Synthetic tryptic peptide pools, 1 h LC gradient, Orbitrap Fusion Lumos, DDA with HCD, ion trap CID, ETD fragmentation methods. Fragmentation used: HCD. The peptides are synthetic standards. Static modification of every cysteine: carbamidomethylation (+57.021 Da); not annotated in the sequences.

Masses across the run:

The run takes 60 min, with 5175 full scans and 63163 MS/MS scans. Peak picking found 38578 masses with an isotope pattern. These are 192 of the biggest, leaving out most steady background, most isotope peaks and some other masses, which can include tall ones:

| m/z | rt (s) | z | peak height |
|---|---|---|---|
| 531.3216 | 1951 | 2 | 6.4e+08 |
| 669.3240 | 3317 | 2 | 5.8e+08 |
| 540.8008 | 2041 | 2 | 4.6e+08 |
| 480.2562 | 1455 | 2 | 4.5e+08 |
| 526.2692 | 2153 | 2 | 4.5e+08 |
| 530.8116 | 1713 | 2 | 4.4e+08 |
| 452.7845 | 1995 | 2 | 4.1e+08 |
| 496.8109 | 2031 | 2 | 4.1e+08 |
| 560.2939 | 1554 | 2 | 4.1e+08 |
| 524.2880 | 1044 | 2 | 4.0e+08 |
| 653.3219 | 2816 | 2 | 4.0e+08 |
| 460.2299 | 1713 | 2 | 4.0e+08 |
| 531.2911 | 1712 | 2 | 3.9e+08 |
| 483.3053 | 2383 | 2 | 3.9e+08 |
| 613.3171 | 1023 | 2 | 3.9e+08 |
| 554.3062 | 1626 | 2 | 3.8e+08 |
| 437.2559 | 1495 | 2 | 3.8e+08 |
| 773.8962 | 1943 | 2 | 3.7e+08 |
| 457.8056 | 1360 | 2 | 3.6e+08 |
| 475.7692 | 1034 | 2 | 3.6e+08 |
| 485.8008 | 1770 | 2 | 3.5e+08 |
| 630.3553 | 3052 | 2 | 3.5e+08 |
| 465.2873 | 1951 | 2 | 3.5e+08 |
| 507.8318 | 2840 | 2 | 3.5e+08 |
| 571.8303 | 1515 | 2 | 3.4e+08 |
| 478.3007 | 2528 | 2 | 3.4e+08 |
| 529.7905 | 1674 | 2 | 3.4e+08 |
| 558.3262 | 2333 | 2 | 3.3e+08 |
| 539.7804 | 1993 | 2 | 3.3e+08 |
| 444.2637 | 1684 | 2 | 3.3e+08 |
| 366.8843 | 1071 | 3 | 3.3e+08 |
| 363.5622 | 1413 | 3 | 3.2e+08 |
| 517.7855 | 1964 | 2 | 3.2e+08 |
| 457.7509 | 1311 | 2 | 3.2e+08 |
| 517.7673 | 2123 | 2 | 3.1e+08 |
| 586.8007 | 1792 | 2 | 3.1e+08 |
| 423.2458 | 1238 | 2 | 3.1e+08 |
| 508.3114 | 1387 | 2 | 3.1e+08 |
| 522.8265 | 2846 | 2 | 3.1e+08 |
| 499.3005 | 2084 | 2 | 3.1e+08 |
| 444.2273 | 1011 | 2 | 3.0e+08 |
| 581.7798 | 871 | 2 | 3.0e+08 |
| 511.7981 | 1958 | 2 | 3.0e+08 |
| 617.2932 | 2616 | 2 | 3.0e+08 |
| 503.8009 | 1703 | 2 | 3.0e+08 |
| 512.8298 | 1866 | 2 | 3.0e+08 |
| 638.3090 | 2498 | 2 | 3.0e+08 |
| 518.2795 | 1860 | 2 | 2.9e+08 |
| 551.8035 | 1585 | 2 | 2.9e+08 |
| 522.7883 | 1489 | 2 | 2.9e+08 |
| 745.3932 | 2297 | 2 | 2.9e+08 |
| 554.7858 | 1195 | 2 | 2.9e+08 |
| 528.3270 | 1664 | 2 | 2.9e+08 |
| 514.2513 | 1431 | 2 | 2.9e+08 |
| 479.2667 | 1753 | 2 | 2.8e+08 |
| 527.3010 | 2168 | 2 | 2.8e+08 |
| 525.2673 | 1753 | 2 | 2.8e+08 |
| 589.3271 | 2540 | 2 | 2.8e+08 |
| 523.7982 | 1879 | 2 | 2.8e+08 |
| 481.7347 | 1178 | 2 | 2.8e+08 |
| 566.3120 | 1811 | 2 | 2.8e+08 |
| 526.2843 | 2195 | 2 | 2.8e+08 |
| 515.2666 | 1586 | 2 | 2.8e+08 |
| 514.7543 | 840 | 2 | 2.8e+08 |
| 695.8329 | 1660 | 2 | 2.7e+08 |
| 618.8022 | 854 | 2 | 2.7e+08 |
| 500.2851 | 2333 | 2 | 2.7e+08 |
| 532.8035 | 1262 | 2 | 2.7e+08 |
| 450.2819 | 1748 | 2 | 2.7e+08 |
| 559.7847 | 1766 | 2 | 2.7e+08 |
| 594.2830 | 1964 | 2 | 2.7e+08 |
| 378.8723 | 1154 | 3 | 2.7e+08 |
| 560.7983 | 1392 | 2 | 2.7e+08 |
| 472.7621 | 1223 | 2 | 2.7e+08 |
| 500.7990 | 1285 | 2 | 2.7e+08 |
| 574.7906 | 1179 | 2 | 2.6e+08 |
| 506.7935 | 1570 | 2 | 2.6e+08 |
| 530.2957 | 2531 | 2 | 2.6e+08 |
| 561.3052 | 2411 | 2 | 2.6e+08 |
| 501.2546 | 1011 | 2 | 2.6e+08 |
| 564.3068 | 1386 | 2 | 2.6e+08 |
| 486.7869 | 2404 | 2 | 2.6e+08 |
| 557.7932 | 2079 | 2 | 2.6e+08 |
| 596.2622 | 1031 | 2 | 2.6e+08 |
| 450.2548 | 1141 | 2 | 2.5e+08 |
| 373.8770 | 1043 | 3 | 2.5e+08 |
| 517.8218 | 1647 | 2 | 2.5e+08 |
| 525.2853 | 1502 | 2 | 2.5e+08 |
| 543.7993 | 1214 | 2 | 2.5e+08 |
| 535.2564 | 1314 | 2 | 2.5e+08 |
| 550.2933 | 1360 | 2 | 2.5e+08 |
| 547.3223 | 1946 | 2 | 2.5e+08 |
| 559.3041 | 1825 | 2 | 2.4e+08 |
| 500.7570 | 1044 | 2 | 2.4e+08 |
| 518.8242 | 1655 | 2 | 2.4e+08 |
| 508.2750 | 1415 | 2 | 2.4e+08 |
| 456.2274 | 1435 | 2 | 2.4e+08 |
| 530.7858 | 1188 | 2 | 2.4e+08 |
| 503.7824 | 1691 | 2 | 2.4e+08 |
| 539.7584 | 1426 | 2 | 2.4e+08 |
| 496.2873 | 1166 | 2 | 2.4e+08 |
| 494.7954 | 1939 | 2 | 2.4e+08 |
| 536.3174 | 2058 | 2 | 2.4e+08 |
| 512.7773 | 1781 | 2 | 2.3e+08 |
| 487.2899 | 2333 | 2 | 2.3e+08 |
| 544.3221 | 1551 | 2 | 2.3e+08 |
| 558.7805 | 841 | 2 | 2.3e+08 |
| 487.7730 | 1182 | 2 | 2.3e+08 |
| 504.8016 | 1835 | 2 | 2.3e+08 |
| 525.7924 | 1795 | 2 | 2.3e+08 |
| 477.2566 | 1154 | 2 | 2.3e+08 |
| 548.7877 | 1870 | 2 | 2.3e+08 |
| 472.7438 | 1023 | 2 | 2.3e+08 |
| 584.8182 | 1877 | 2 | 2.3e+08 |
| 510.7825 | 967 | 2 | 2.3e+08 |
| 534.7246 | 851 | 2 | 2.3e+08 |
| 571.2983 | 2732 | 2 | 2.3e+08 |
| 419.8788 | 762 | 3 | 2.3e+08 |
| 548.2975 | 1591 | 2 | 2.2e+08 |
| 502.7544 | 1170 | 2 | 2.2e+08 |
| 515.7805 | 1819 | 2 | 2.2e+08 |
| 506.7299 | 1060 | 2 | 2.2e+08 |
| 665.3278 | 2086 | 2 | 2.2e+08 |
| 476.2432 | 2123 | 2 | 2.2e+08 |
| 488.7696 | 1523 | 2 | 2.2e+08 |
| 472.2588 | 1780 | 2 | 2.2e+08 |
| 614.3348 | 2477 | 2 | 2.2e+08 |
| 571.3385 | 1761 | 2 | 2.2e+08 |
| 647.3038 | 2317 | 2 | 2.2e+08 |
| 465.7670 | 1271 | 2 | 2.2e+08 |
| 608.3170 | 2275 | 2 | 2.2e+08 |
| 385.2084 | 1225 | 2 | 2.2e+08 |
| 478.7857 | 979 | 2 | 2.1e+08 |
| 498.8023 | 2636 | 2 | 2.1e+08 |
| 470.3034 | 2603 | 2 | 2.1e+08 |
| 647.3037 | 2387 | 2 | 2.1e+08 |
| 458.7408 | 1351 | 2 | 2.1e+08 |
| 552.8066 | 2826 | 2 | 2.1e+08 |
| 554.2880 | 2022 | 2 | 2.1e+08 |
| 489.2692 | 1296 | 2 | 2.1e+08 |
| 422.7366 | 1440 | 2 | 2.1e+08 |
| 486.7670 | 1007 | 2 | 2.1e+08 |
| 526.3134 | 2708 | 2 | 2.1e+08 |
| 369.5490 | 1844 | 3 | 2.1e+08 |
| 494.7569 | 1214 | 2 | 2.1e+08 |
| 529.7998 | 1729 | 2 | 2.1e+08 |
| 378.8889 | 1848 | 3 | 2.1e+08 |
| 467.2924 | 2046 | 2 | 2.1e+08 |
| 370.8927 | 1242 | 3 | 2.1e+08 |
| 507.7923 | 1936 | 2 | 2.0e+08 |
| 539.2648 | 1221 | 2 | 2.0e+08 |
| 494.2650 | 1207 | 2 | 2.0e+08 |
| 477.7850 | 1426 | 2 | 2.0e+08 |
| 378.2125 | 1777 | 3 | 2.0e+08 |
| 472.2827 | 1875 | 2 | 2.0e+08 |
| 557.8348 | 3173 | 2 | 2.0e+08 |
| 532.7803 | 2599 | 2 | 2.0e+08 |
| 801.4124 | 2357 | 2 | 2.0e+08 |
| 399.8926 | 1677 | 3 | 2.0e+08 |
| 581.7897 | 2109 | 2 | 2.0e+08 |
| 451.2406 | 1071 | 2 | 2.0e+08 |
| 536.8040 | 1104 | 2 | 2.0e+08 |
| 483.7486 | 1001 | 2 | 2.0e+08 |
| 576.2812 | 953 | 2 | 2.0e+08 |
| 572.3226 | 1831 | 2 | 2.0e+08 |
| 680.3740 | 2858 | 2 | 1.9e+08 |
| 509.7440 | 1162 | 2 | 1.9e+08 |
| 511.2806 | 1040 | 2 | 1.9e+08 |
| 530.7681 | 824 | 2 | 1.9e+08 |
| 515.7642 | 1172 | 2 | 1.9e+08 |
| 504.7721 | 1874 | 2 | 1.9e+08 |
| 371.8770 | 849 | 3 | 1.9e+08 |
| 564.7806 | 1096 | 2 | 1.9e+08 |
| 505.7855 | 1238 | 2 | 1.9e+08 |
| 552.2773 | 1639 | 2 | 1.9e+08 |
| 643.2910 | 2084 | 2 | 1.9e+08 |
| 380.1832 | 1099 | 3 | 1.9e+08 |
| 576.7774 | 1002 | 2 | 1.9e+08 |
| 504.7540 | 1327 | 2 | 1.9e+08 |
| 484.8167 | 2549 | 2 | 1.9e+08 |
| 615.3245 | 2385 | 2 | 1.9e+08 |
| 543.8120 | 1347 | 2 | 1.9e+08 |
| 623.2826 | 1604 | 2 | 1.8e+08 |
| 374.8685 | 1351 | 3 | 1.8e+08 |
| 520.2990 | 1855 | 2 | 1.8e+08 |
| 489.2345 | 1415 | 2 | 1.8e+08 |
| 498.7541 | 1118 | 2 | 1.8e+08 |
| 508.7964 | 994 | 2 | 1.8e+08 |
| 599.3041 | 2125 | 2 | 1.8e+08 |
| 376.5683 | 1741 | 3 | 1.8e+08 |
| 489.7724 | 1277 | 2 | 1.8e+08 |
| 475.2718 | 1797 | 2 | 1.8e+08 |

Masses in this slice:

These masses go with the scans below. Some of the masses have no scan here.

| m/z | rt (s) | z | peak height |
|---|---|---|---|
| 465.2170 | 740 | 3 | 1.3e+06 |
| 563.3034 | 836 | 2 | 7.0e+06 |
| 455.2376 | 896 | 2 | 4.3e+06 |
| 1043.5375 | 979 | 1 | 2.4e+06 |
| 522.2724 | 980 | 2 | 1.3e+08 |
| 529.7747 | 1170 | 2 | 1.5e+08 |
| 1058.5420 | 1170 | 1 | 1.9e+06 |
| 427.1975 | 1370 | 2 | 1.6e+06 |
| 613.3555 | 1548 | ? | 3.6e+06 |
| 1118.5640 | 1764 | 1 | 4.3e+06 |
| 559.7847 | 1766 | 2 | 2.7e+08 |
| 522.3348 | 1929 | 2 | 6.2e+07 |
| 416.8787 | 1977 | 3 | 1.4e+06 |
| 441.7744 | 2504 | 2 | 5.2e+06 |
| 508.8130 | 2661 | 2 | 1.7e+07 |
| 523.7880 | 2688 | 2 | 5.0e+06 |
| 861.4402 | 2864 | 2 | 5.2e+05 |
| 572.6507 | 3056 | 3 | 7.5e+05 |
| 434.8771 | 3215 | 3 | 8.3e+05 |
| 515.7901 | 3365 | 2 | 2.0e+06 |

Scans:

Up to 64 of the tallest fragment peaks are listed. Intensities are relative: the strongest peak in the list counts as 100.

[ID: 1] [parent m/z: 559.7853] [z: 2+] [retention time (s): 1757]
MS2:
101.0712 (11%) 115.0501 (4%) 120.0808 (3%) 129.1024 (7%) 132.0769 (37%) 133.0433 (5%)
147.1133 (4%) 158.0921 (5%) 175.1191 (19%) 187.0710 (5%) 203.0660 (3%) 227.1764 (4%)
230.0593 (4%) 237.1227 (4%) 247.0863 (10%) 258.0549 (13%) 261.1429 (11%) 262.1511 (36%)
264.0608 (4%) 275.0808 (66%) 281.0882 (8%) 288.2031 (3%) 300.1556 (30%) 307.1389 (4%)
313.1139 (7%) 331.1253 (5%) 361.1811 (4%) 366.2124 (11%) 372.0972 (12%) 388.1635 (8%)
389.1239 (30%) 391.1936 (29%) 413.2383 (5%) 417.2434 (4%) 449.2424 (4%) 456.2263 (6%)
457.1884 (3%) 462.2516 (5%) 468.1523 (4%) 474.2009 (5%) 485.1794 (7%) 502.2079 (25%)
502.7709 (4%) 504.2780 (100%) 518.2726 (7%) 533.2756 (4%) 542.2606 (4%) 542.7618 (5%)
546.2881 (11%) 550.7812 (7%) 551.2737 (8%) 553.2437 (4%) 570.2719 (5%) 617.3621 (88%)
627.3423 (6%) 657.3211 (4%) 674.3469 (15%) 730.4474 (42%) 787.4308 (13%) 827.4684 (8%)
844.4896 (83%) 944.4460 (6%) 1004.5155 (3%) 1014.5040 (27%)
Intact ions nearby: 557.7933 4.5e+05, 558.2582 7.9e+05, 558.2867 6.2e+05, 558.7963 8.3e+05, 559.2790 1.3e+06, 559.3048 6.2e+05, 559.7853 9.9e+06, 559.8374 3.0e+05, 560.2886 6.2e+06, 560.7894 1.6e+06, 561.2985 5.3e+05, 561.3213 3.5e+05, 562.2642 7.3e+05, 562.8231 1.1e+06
Best match: NCNLILESR
Probability: 0.99
Peak labels: y4 504.2780; y5 617.3621; y7 844.4896; b2 275.0808; y6 730.4474; y2 262.1511; b3 389.1239; y3 391.1936; b4 502.2079; y1 175.1191; b2-NH3 258.0549; b3-NH3 372.0972; a2 247.0863; y7-NH3 827.4684; int(CNL) 388.1635; p-NH3(2+) 551.2737; p-H2O(2+) 550.7812; b4-NH3 485.1794; b8 944.4460; y1-NH3 158.0921; immonium C(cam) 133.0433; int(LI) 227.1764; y8 1004.5155

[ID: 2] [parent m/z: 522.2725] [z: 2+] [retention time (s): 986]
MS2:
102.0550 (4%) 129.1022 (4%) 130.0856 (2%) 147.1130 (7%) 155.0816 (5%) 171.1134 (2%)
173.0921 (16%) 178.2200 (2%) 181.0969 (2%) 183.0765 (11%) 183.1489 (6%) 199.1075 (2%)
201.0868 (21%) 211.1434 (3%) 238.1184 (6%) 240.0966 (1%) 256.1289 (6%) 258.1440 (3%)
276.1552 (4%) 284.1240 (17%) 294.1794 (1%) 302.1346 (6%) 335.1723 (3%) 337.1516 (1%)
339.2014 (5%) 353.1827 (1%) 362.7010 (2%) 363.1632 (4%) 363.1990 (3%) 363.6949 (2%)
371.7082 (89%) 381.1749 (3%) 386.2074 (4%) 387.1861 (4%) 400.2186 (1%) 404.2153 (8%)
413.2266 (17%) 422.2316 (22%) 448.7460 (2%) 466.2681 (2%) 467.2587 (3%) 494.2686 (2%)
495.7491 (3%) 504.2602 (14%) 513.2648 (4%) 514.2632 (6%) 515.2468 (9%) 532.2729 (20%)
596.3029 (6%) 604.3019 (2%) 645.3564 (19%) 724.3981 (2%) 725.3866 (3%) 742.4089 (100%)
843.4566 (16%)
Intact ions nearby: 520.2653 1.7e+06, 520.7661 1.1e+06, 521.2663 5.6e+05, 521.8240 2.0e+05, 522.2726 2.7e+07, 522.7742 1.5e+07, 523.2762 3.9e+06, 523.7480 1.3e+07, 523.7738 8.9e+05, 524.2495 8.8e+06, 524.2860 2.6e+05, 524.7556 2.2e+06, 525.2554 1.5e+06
Best match: EATPLQQEK
Probability: 0.99
Peak labels: y6 742.4089; y6(2+) 371.7082; y7(2+) 422.2316; b2 201.0868; y4 532.2729; y5 645.3564; y7-H2O(2+) 413.2266; b3-H2O 284.1240; a2 173.0921; y7 843.4566; b2-H2O 183.0765; y4-NH3 515.2468; y3 404.2153; y1 147.1130; b3 302.1346; int(PL-CO) 183.1489; int(PLQQE) 596.3029; y4-H2O 514.2632; int(PLQ) 339.2014; y1-H2O 129.1022; p-H2O(2+) 513.2648; y2 276.1552; a1 102.0550; y3-H2O 386.2074; y3-NH3 387.1861; int(PLQQ) 467.2587; y6-NH3(2+) 363.1990; y6-NH3 725.3866; y2-H2O 258.1440; int(PL) 211.1434; b4-H2O 381.1749; int(TP-H2O) 181.0969; y1-NH3 130.0856; y8-H2O(2+) 448.7460; y6-NH3(2+) M+1 363.6949; y6-H2O 724.3981; int(TP) 199.1075; y6-H2O(2+) 362.7010; int(TP-CO) 171.1134

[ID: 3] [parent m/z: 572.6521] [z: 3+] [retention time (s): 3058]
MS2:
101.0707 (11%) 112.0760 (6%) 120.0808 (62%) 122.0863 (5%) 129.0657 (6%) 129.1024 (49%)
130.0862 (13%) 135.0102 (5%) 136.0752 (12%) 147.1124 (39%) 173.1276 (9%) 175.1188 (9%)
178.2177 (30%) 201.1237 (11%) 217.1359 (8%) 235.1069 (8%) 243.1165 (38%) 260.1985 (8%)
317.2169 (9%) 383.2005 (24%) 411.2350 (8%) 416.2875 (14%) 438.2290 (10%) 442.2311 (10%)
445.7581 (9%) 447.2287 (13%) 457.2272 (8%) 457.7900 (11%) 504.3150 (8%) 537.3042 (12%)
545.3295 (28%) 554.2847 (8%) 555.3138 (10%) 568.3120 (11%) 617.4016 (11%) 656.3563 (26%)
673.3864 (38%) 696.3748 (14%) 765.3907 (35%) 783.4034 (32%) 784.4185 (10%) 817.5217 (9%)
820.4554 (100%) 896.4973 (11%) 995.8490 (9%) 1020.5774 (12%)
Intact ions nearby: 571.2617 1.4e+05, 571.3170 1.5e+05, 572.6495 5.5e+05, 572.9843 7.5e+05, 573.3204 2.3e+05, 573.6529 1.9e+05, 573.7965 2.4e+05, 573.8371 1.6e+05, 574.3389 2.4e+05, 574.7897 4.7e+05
Best match: KYYLQSLFQEVGIK
Probability: 0.99
Peak labels: y7 820.4554; immonium F 120.0808; y1-H2O 129.1024; y1 147.1124; y6 673.3864; b6-H2O 765.3907; b6 783.4034; y5 545.3295; y6-NH3 656.3563; b6-H2O(2+) 383.2005; y4 416.2875; b5 696.3748; y1-NH3 130.0862; immonium Y 136.0752; y9 1020.5774; b4 568.3120; b7 896.4973; immonium Q 101.0707; int(SL) 201.1237; b6 M+1 784.4185; y3 317.2169; int(SL-CO) 173.1276; y2 260.1985; y2-NH3(2+) 122.0863

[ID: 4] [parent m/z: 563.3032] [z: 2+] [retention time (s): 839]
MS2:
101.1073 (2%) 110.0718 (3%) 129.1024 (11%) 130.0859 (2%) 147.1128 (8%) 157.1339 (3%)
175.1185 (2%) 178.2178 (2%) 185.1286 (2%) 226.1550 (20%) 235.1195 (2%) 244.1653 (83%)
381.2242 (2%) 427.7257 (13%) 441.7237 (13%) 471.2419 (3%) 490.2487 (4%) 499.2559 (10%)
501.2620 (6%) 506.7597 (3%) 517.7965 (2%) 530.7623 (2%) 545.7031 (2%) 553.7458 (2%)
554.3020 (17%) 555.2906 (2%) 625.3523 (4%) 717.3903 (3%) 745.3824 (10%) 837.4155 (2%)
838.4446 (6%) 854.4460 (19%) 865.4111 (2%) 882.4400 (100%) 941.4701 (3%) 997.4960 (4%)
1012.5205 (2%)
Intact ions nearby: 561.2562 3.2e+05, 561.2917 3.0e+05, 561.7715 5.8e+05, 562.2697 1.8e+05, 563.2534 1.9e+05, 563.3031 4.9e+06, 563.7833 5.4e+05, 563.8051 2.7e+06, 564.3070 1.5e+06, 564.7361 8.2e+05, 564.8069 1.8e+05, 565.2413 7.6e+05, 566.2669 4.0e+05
Best match: LACRPFHPK
Probability: 0.99
Peak labels: b7 882.4400; y2 244.1653; y2-H2O 226.1550; a7 854.4460; p-H2O(2+) 554.3020; b7(2+) 441.7237; y1-H2O 129.1024; b6 745.3824; y1 147.1128; b4 501.2620; b8(2+) 490.2487; y7 941.4701; a6 717.3903; y8(2+) 506.7597; immonium H 110.0718; a2 157.1339; y7(2+) 471.2419; y3 381.2242; b2 185.1286; b7-NH3 865.4111; immonium K 101.1073; int(HP) 235.1195; y1-NH3 130.0859; y8 1012.5205

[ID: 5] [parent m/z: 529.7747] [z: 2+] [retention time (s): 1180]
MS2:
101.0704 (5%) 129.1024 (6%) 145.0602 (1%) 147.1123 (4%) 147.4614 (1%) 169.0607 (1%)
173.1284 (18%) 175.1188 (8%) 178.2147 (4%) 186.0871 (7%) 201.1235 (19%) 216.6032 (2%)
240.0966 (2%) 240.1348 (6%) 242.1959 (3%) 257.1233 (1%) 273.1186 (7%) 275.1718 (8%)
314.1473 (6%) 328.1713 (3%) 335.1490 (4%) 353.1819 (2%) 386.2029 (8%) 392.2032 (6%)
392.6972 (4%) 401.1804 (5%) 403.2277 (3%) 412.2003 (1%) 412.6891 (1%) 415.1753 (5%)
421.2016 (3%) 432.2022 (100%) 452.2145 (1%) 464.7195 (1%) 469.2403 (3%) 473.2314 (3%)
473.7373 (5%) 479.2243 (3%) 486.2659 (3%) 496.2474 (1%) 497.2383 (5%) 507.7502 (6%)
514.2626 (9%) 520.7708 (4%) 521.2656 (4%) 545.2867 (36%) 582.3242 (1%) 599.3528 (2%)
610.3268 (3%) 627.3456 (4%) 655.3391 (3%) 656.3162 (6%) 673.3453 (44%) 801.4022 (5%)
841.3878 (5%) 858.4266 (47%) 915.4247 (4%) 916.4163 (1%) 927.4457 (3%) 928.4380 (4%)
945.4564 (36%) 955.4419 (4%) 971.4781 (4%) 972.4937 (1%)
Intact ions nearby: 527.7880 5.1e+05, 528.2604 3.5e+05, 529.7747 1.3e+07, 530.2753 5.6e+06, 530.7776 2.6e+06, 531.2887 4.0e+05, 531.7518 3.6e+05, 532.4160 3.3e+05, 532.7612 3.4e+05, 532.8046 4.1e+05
Best match: LSGQQLPCR
Probability: 0.99
Peak labels: y3 432.2022; y7 858.4266; y5 673.3453; y4 545.2867; y8 945.4564; b2 201.1235; a2 173.1284; b5 514.2626; y1 175.1188; b4 386.2029; int(GQ) 186.0871; int(SGQ) 273.1186; int(GQQ) 314.1473; y5-NH3 656.3162; b3-H2O 240.1348; y6 801.4022; b5-NH3 497.2383; y3-NH3 415.1753; int(SGQQ) 401.1804; immonium Q 101.0704; p-NH3(2+) 521.2656; y2 335.1490; y8-NH3 928.4380; b6 627.3456; p-H2O(2+) 520.7708; y7-NH3(2+) 421.2016; y8-H2O 927.4457; a5 486.2659; y8(2+) 473.2314; a6 599.3528; b5-H2O 496.2474; int(SG) 145.0602; int(QQ) 257.1233; y8-NH3(2+) 464.7195

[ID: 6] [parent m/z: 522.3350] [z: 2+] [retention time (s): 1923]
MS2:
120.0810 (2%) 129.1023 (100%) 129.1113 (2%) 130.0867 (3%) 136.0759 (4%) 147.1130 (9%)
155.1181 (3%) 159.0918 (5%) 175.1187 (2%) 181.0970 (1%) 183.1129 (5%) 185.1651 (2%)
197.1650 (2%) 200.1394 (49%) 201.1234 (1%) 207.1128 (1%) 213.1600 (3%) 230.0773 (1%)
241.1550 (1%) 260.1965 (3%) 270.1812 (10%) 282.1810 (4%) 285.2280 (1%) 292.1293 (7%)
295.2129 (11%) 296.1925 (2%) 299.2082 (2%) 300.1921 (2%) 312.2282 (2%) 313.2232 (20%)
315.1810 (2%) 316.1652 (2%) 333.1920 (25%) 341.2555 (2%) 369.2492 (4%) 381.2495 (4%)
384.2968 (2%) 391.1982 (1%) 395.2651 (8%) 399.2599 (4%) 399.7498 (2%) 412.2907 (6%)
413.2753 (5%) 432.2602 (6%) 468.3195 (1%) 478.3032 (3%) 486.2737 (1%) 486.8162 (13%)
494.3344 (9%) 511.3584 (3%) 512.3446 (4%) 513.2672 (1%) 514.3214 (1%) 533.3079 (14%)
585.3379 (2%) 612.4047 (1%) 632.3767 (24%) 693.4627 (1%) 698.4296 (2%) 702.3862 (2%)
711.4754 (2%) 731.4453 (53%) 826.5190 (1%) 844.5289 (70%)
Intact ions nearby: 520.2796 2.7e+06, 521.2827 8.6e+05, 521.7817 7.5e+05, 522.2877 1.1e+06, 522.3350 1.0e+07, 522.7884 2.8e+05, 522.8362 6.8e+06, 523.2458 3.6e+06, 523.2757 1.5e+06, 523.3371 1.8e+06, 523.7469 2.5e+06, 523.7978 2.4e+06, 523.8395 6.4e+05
Best match: AKIVVTVWK
Probability: 0.99
Peak labels: y1-H2O 129.1023; y7 844.5289; y6 731.4453; b2 200.1394; y2 333.1920; y5 632.3767; b3 313.2232; y4 533.3079; y8(2+) 486.8162; b3-H2O 295.2129; y1 147.1130; b5-NH3 494.3344; b4-NH3 395.2651; y3 432.2602; b4 412.2907; immonium W 159.0918; b2-NH3 183.1129; int(IVVT) 413.2753; int(VVT-H2O) 282.1810; int(VVTV) 399.2599; y1-NH3 130.0867; int(IV) 213.1600; b5 511.3584; y8-NH3(2+) 478.3032; int(VVT) 300.1921; b7 711.4754; a4 384.2968; int(IV-CO) 185.1651; int(KIV) 341.2555; y2-NH3 316.1652; int(IVV) 312.2282; y2-H2O 315.1810; a3 285.2280; b7-H2O 693.4627; b6 612.4047; int(VTVW) 486.2737; int(VT) 201.1234; y7-H2O 826.5190

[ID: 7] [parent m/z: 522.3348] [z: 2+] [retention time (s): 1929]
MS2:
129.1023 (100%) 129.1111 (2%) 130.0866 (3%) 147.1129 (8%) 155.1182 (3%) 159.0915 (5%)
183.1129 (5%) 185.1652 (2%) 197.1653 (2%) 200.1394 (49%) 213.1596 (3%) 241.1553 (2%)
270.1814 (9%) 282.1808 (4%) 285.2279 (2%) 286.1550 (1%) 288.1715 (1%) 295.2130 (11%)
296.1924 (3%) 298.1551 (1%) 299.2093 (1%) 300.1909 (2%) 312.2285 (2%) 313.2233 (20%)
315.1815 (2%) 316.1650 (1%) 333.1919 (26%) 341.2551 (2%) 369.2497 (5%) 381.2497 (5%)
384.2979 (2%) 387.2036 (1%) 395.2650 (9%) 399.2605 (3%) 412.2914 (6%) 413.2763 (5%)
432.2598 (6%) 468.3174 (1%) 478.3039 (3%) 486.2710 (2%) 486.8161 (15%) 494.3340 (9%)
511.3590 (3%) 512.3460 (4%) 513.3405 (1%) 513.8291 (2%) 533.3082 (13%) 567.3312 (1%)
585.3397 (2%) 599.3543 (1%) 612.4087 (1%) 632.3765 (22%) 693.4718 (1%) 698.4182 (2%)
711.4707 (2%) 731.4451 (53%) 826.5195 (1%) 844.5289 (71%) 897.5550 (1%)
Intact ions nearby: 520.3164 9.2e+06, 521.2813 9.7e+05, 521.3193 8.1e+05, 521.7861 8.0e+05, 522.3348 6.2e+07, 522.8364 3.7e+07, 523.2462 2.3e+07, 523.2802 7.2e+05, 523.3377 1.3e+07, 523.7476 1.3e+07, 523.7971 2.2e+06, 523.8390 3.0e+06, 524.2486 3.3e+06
Same precursor as scan 6 and at about the same time. The peaks in common include that scan's y1, y2, y3, y4, y5, y6, y7 and y8(2+).
Best match: AKIVVTVWK
Probability: 0.99
Peak labels: y1-H2O 129.1023; y7 844.5289; y6 731.4451; b2 200.1394; y2 333.1919; y5 632.3765; b3 313.2233; y8(2+) 486.8161; y4 533.3082; b3-H2O 295.2130; b4-NH3 395.2650; b5-NH3 494.3340; y1 147.1129; y3 432.2598; b4 412.2914; int(IVVT) 413.2763; b2-NH3 183.1129; immonium W 159.0915; int(VVT-H2O) 282.1808; y1-NH3 130.0866; int(VVTV) 399.2605; y8-NH3(2+) 478.3039; int(IV) 213.1596; b5 511.3590; b7 711.4707; int(IV-CO) 185.1652; int(VVT) 300.1909; y2-H2O 315.1815; a4 384.2979; int(KIV) 341.2551; a3 285.2279; int(VTVW) 486.2710; int(IVV) 312.2285; y2-NH3 316.1650; y7-H2O 826.5195; b6 612.4087; b7-H2O 693.4718; b8 897.5550; int(VW) 286.1550; int(TVW) 387.2036

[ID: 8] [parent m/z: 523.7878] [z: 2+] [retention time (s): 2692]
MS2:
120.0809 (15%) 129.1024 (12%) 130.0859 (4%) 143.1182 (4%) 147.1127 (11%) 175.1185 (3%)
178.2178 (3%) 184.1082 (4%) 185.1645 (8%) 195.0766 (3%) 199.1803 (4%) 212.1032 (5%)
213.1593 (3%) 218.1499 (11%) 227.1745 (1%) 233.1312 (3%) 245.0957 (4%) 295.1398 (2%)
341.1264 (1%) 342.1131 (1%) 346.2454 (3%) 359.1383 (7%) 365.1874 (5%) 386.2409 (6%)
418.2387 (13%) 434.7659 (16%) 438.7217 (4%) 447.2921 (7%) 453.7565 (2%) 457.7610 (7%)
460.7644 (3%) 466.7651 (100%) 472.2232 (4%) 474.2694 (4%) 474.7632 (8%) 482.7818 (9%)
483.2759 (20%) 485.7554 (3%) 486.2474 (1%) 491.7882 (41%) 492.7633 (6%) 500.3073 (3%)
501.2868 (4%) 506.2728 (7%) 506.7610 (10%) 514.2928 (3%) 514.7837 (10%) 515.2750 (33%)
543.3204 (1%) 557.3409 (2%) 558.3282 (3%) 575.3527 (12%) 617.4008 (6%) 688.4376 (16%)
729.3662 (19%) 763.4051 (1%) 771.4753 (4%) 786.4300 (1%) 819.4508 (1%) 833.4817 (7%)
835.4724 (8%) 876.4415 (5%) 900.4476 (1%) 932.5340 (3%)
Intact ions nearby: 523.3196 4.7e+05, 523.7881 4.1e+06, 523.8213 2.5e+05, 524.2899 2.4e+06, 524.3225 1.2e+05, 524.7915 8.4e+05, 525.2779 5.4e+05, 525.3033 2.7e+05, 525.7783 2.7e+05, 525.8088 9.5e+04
Best match: NPM(ox)IQTKAK
Probability: 0.99
Peak labels: y8(2+) 466.7651; p-CH4SO(2+) 491.7882; p-NH3(2+) 515.2750; y8-CH4SO(2+) 434.7659; y6 688.4376; y7(2+) 418.2387; y1-H2O 129.1024; y5 575.3527; y1 147.1127; y2 218.1499; p-H2O(2+) 514.7837; y7 835.4724; y4 447.2921; y8-H2O(2+) 457.7610; b3 359.1383; y7-CH4SO(2+) 386.2409; b2 212.1032; int(PM(ox)) 245.0957; y7-CH4SO 771.4753; a2 184.1082; y1-NH3 130.0859; b4 472.2232; y3 346.2454; b2-NH3 195.0766; y5-NH3 558.3282; b3-CH4SO 295.1398; y5-H2O 557.3409; b3-H2O 341.1264; b3-NH3 342.1131

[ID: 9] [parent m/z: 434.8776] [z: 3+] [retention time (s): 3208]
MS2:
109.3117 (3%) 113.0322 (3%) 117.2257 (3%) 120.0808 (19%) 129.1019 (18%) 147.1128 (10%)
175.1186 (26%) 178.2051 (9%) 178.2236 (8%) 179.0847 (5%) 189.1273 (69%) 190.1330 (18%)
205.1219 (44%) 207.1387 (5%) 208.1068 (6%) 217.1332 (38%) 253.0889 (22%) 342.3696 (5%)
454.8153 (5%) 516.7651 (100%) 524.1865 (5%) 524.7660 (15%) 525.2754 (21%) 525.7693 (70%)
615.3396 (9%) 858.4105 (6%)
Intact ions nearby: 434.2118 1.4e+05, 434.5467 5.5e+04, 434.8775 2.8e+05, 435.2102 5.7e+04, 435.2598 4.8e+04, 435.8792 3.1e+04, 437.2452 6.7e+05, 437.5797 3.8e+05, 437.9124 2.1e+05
Best match: no peptide assigned

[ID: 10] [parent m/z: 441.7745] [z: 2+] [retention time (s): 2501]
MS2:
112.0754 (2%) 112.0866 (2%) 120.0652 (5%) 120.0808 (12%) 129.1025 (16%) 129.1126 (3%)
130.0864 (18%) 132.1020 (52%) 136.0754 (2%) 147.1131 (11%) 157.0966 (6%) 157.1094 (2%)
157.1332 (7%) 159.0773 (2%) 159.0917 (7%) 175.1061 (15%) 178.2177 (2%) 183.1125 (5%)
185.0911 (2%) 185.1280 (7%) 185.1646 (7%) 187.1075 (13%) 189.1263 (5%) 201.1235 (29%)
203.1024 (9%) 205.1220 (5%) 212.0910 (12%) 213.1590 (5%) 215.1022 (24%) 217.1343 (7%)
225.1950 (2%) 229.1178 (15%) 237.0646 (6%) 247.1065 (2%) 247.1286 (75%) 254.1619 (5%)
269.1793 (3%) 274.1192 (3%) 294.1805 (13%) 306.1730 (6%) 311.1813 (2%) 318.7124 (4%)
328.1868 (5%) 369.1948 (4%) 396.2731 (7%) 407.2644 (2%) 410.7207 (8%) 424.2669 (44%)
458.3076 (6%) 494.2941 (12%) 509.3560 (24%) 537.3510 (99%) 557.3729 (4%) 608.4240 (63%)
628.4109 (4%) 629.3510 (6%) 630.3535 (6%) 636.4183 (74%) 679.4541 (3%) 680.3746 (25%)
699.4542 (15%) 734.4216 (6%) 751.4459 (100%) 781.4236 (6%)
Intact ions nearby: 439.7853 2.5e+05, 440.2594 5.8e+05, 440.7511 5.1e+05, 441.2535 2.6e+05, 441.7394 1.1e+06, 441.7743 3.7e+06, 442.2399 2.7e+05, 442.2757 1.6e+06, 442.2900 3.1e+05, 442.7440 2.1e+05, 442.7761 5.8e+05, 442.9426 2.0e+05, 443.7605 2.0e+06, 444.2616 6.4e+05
Best match: RPGIIVDL
Probability: 0.99
Peak labels: b7 751.4459; b5 537.3510; y2 247.1286; b6 636.4183; a6 608.4240; y1 132.1020; b4 424.2669; int(VD) 215.1022; a5 509.3560; y2-H2O 229.1178; int(VD-CO) 187.1075; a4 396.2731; int(IV-CO) 185.1646; b7-NH3 734.4216; y3-H2O 328.1868; int(IV) 213.1590; b2 254.1619; b6(2+) 318.7124; b5(2+) 269.1793; a1 129.1126; b3 311.1813; immonium R-NH3 112.0866

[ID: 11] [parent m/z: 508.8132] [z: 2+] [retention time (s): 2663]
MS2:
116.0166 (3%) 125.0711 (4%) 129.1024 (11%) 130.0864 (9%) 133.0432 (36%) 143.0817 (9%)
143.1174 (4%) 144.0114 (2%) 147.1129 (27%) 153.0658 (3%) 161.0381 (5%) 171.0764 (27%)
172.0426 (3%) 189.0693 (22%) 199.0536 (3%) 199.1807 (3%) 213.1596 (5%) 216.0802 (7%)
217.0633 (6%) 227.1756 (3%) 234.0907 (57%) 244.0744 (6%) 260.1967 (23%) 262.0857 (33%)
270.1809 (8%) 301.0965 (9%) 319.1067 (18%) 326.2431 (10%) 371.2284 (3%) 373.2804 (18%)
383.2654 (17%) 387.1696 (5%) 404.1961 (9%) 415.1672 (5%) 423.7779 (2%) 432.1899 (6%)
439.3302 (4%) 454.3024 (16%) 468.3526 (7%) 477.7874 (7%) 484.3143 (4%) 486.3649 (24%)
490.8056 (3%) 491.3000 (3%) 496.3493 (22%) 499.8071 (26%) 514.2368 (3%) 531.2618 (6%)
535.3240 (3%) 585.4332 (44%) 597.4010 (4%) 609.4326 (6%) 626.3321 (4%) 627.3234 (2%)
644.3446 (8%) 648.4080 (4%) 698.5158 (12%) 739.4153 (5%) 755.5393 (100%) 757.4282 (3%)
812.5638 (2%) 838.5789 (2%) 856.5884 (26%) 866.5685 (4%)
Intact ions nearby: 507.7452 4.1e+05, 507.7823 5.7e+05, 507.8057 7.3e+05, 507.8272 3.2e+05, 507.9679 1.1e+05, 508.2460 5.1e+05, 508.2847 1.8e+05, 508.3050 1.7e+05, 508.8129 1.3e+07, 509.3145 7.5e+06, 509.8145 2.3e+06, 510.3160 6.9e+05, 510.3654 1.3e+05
Best match: CTGIVLLIK
Probability: 0.99
Peak labels: y7 755.5393; a2 234.0907; y5 585.4332; a1 133.0432; b2 262.0857; y1 147.1129; p-H2O(2+) 499.8071; y8 856.5884; y4 486.3649; y2 260.1967; b3 319.1067; y3 373.2804; int(GIVL) 383.2654; y6 698.5158; y1-H2O 129.1024; int(IVL) 326.2431; y1-NH3 130.0864; b3-H2O 301.0965; a4 404.1961; b6 644.3446; int(GIV) 270.1809; y4-H2O 468.3526; b4 432.1899; b2-H2O 244.0744; b5 531.2618; int(IV) 213.1596; b7-H2O 739.4153; int(IVLL) 439.3302; b6-H2O 626.3321; int(LL) 227.1756; b7 757.4282; int(TGIV) 371.2284; int(LL-CO) 199.1807; y8-H2O 838.5789

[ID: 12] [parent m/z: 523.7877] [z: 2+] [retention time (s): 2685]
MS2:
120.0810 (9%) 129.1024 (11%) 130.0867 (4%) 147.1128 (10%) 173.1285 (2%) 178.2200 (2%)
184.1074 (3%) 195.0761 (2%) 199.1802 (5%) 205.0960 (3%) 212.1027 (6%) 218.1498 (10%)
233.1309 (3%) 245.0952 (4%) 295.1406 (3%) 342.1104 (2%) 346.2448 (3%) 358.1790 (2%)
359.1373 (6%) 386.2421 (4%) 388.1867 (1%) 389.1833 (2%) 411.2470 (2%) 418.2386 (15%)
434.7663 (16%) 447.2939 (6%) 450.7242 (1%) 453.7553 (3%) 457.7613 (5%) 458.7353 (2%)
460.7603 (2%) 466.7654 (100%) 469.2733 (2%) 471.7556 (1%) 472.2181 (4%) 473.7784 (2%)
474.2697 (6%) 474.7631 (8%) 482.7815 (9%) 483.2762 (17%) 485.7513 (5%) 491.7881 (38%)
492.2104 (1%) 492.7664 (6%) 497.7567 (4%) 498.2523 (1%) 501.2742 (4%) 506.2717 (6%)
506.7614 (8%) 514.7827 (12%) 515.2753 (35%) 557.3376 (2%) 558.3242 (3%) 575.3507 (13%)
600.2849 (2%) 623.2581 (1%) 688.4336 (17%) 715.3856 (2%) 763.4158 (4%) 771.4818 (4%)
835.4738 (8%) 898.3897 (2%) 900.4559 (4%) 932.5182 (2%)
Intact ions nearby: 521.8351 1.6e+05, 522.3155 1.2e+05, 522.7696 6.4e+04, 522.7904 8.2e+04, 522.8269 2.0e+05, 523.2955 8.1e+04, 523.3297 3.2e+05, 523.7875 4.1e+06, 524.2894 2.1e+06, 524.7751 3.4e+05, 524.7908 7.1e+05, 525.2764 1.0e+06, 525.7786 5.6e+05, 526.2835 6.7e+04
The same precursor as scan 8 and at about the same time. Shared peaks include scan 8's y2, y3, y4, y5, y6, y7, y7(2+) and y8(2+).
Best match: NPM(ox)IQTKAK
Probability: 0.99
Peak labels: y8(2+) 466.7654; p-CH4SO(2+) 491.7881; p-NH3(2+) 515.2753; y6 688.4336; y8-CH4SO(2+) 434.7663; y7(2+) 418.2386; y5 575.3507; p-H2O(2+) 514.7827; y1-H2O 129.1024; y2 218.1498; y1 147.1128; y7 835.4738; b2 212.1027; b3 359.1373; y4 447.2939; y8-H2O(2+) 457.7613; y7-CH4SO(2+) 386.2421; int(PM(ox)) 245.0952; b4 472.2181; y7-CH4SO 771.4818; y1-NH3 130.0867; b8 900.4559; a2 184.1074; y5-NH3 558.3242; y3 346.2448; b3-CH4SO 295.1406; b2-NH3 195.0761; y8 932.5182; b3-NH3 342.1104; b5 600.2849; y5-H2O 557.3376; int(PM(ox)I) 358.1790; int(M(ox)IQ) 389.1833; int(PM(ox)IQTK) 715.3856

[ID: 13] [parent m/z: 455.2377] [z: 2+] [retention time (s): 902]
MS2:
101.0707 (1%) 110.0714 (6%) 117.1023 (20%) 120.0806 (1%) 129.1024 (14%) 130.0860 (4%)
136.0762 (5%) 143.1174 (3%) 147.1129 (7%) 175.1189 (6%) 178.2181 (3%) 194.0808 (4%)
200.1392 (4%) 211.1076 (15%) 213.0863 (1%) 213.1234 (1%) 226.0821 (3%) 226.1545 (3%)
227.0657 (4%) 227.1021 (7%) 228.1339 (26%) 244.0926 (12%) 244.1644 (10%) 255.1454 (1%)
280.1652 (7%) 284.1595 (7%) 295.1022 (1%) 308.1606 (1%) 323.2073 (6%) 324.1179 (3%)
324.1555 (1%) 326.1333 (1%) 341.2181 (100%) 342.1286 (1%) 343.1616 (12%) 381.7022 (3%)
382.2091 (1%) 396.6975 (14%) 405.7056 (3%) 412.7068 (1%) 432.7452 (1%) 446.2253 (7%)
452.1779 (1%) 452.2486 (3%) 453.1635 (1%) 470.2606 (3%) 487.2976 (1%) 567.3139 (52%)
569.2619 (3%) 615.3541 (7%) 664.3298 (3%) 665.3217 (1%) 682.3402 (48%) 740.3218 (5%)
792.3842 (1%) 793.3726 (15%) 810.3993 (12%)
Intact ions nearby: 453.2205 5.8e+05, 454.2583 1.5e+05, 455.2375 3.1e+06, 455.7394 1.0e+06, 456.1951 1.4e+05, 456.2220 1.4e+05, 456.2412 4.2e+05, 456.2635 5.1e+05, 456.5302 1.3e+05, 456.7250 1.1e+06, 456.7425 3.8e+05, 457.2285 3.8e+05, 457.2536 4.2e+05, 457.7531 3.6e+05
Best match: VQDPEPPK
Probability: 0.99
Peak labels: y3 341.2181; y5 567.3139; y6 682.3402; b2 228.1339; y7-NH3 793.3726; b2-NH3 211.1076; y1-H2O 129.1024; y7-H2O(2+) 396.6975; y7 810.3993; int(QD) 244.0926; b3 343.1616; y2 244.1644; y1 147.1129; y5(2+) 284.1595; int(PE) 227.1021; y3-H2O 323.2073; a2 200.1392; y1-NH3 130.0860; y4-H2O 452.2486; int(DPE-H2O) 324.1179; y6-H2O 664.3298; y2-H2O 226.1545; b5 569.2619; y7(2+) 405.7056; y4 470.2606; b3-NH3 326.1333; int(DPE) 342.1286; int(PEP) 324.1555; immonium Q 101.0707; y6-H2O M+1 665.3217; int(DP) 213.0863; y7-H2O 792.3842

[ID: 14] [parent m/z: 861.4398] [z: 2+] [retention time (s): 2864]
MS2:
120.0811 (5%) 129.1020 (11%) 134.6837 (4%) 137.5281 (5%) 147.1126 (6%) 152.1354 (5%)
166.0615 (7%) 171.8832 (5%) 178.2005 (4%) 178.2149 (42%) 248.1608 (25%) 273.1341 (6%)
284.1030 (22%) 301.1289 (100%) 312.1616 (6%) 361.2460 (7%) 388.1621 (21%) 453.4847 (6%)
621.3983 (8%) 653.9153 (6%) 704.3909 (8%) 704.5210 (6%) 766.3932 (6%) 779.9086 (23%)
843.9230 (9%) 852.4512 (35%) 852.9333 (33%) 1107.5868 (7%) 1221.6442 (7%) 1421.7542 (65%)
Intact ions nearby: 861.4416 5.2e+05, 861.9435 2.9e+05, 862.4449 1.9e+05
Best match: YHSLNEELDFLITK
Probability: 0.99
Peak labels: b2 301.1289; y12 1421.7542; p-NH3(2+) 852.9333; y2 248.1608; y13(2+) 779.9086; b3 388.1621; y1-H2O 129.1020; y5 621.3983; y10 1221.6442; y3 361.2460; y9 1107.5868; a2 273.1341; y1 147.1126; immonium F 120.0811

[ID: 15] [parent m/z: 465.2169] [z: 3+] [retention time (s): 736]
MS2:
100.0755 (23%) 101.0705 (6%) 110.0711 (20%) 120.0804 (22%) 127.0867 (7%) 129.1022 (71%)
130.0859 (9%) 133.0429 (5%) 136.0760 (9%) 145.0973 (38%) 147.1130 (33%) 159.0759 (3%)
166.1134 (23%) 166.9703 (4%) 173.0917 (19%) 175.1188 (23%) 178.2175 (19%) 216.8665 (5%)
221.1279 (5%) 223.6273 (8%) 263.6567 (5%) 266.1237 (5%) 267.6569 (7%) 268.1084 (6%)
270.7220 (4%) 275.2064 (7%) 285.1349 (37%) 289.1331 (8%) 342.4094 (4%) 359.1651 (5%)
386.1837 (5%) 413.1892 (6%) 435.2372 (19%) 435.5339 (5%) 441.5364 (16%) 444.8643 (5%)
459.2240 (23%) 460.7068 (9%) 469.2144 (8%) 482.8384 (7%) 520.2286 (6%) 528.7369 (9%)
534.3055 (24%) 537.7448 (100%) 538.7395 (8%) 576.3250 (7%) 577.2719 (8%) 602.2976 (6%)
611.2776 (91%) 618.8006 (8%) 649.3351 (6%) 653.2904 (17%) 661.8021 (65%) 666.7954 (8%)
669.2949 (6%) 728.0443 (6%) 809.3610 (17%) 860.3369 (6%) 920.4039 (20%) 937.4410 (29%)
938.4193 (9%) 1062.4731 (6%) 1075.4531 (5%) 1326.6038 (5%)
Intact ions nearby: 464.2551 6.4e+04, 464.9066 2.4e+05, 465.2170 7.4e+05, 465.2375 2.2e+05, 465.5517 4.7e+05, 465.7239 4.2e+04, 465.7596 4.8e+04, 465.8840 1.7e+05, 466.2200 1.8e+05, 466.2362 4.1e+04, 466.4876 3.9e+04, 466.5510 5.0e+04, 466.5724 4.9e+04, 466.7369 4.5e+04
Best match: ATFHQCDVCKK
Probability: 0.99
Peak labels: y8(2+) 537.7448; y9(2+) 611.2776; y1-H2O 129.1022; y10(2+) 661.8021; a2 145.0973; int(FH) 285.1349; y1 147.1130; y4 534.3055; immonium F 120.0804; y7-NH3 920.4039; immonium H 110.0711; y3 435.2372; b2 173.0917; y6 809.3610; y10-NH3(2+) 653.2904; y10(3+) 441.5364; y1-NH3 130.0859; y7-NH3(2+) 460.7068; y8-H2O(2+) 528.7369; int(CK) 289.1331; y7(2+) 469.2144; y4(2+) 267.6569; y2 275.2064; y5 649.3351; immonium Q 101.0705; b7 860.3369; int(FHQ) 413.1892; immonium C(cam) 133.0429; int(HQ) 266.1237; int(TFH) 386.1837

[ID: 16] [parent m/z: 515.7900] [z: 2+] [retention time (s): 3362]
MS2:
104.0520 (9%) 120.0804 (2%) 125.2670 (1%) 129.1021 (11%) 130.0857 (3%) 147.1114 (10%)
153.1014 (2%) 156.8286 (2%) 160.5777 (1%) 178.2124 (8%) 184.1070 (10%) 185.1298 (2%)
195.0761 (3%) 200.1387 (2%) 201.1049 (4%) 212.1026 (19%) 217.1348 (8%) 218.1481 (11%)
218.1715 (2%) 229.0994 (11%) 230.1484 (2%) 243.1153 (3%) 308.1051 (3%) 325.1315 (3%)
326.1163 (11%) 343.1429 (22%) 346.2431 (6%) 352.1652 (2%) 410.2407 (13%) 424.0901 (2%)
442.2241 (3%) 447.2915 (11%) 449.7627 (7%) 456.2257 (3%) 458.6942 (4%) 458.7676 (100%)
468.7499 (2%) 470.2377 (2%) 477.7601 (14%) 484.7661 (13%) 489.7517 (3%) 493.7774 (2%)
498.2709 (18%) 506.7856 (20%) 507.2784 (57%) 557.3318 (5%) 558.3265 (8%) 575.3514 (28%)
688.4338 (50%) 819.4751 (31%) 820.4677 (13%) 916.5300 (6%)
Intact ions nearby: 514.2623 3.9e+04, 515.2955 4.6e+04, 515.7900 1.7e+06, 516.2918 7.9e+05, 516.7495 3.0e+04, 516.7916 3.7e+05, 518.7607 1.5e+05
Against scan 12, this peptide measures about 16.00 Da lighter. Recurring here: that scan's b2, y1, y2, y3, y4, y5 and y6. Shifted by that mass, divided by the ion's charge: that scan's b3 to 343.1429, b4 to 456.2257, y7 to 819.4751, y7(2+) to 410.2407, y8 to 916.5300.
Best match: NPMIQTKAK
Probability: 0.99
Peak labels: y8(2+) 458.7676; p-NH3(2+) 507.2784; y6 688.4338; y7 819.4751; y5 575.3514; b3 343.1429; p-H2O(2+) 506.7856; b2 212.1026; y7 M+1 820.4677; y7(2+) 410.2407; b3-NH3 326.1163; y1-H2O 129.1021; y2 218.1481; y4 447.2915; int(PM) 229.0994; a2 184.1070; y1 147.1114; immonium M 104.0520; y5-NH3 558.3265; y8-H2O(2+) 449.7627; y8 916.5300; y3 346.2431; int(PM-CO) 201.1049; y1-NH3 130.0857; b2-NH3 195.0761; b3-H2O 325.1315; b4 456.2257; int(PMIQ) 470.2377; int(TK) 230.1484; y2-H2O 200.1387

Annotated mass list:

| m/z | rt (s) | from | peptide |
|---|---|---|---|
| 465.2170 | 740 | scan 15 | ATFHQCDVCKK |
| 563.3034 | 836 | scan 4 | LACRPFHPK |
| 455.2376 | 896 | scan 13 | VQDPEPPK |
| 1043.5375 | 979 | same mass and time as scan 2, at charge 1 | EATPLQQEK |
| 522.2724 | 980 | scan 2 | EATPLQQEK |
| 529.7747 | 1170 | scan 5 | LSGQQLPCR |
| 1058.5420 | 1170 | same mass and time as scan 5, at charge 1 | LSGQQLPCR |
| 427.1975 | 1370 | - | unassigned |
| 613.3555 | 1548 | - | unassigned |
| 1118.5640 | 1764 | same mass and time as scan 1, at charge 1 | NCNLILESR |
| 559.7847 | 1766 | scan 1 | NCNLILESR |
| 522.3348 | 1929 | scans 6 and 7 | AKIVVTVWK |
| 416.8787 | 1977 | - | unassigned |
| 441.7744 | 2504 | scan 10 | RPGIIVDL |
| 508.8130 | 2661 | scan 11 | CTGIVLLIK |
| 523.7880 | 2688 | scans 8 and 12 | NPM(ox)IQTKAK |
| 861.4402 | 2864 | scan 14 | YHSLNEELDFLITK |
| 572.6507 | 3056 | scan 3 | KYYLQSLFQEVGIK |
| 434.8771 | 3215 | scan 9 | unassigned |
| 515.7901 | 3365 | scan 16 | NPMIQTKAK |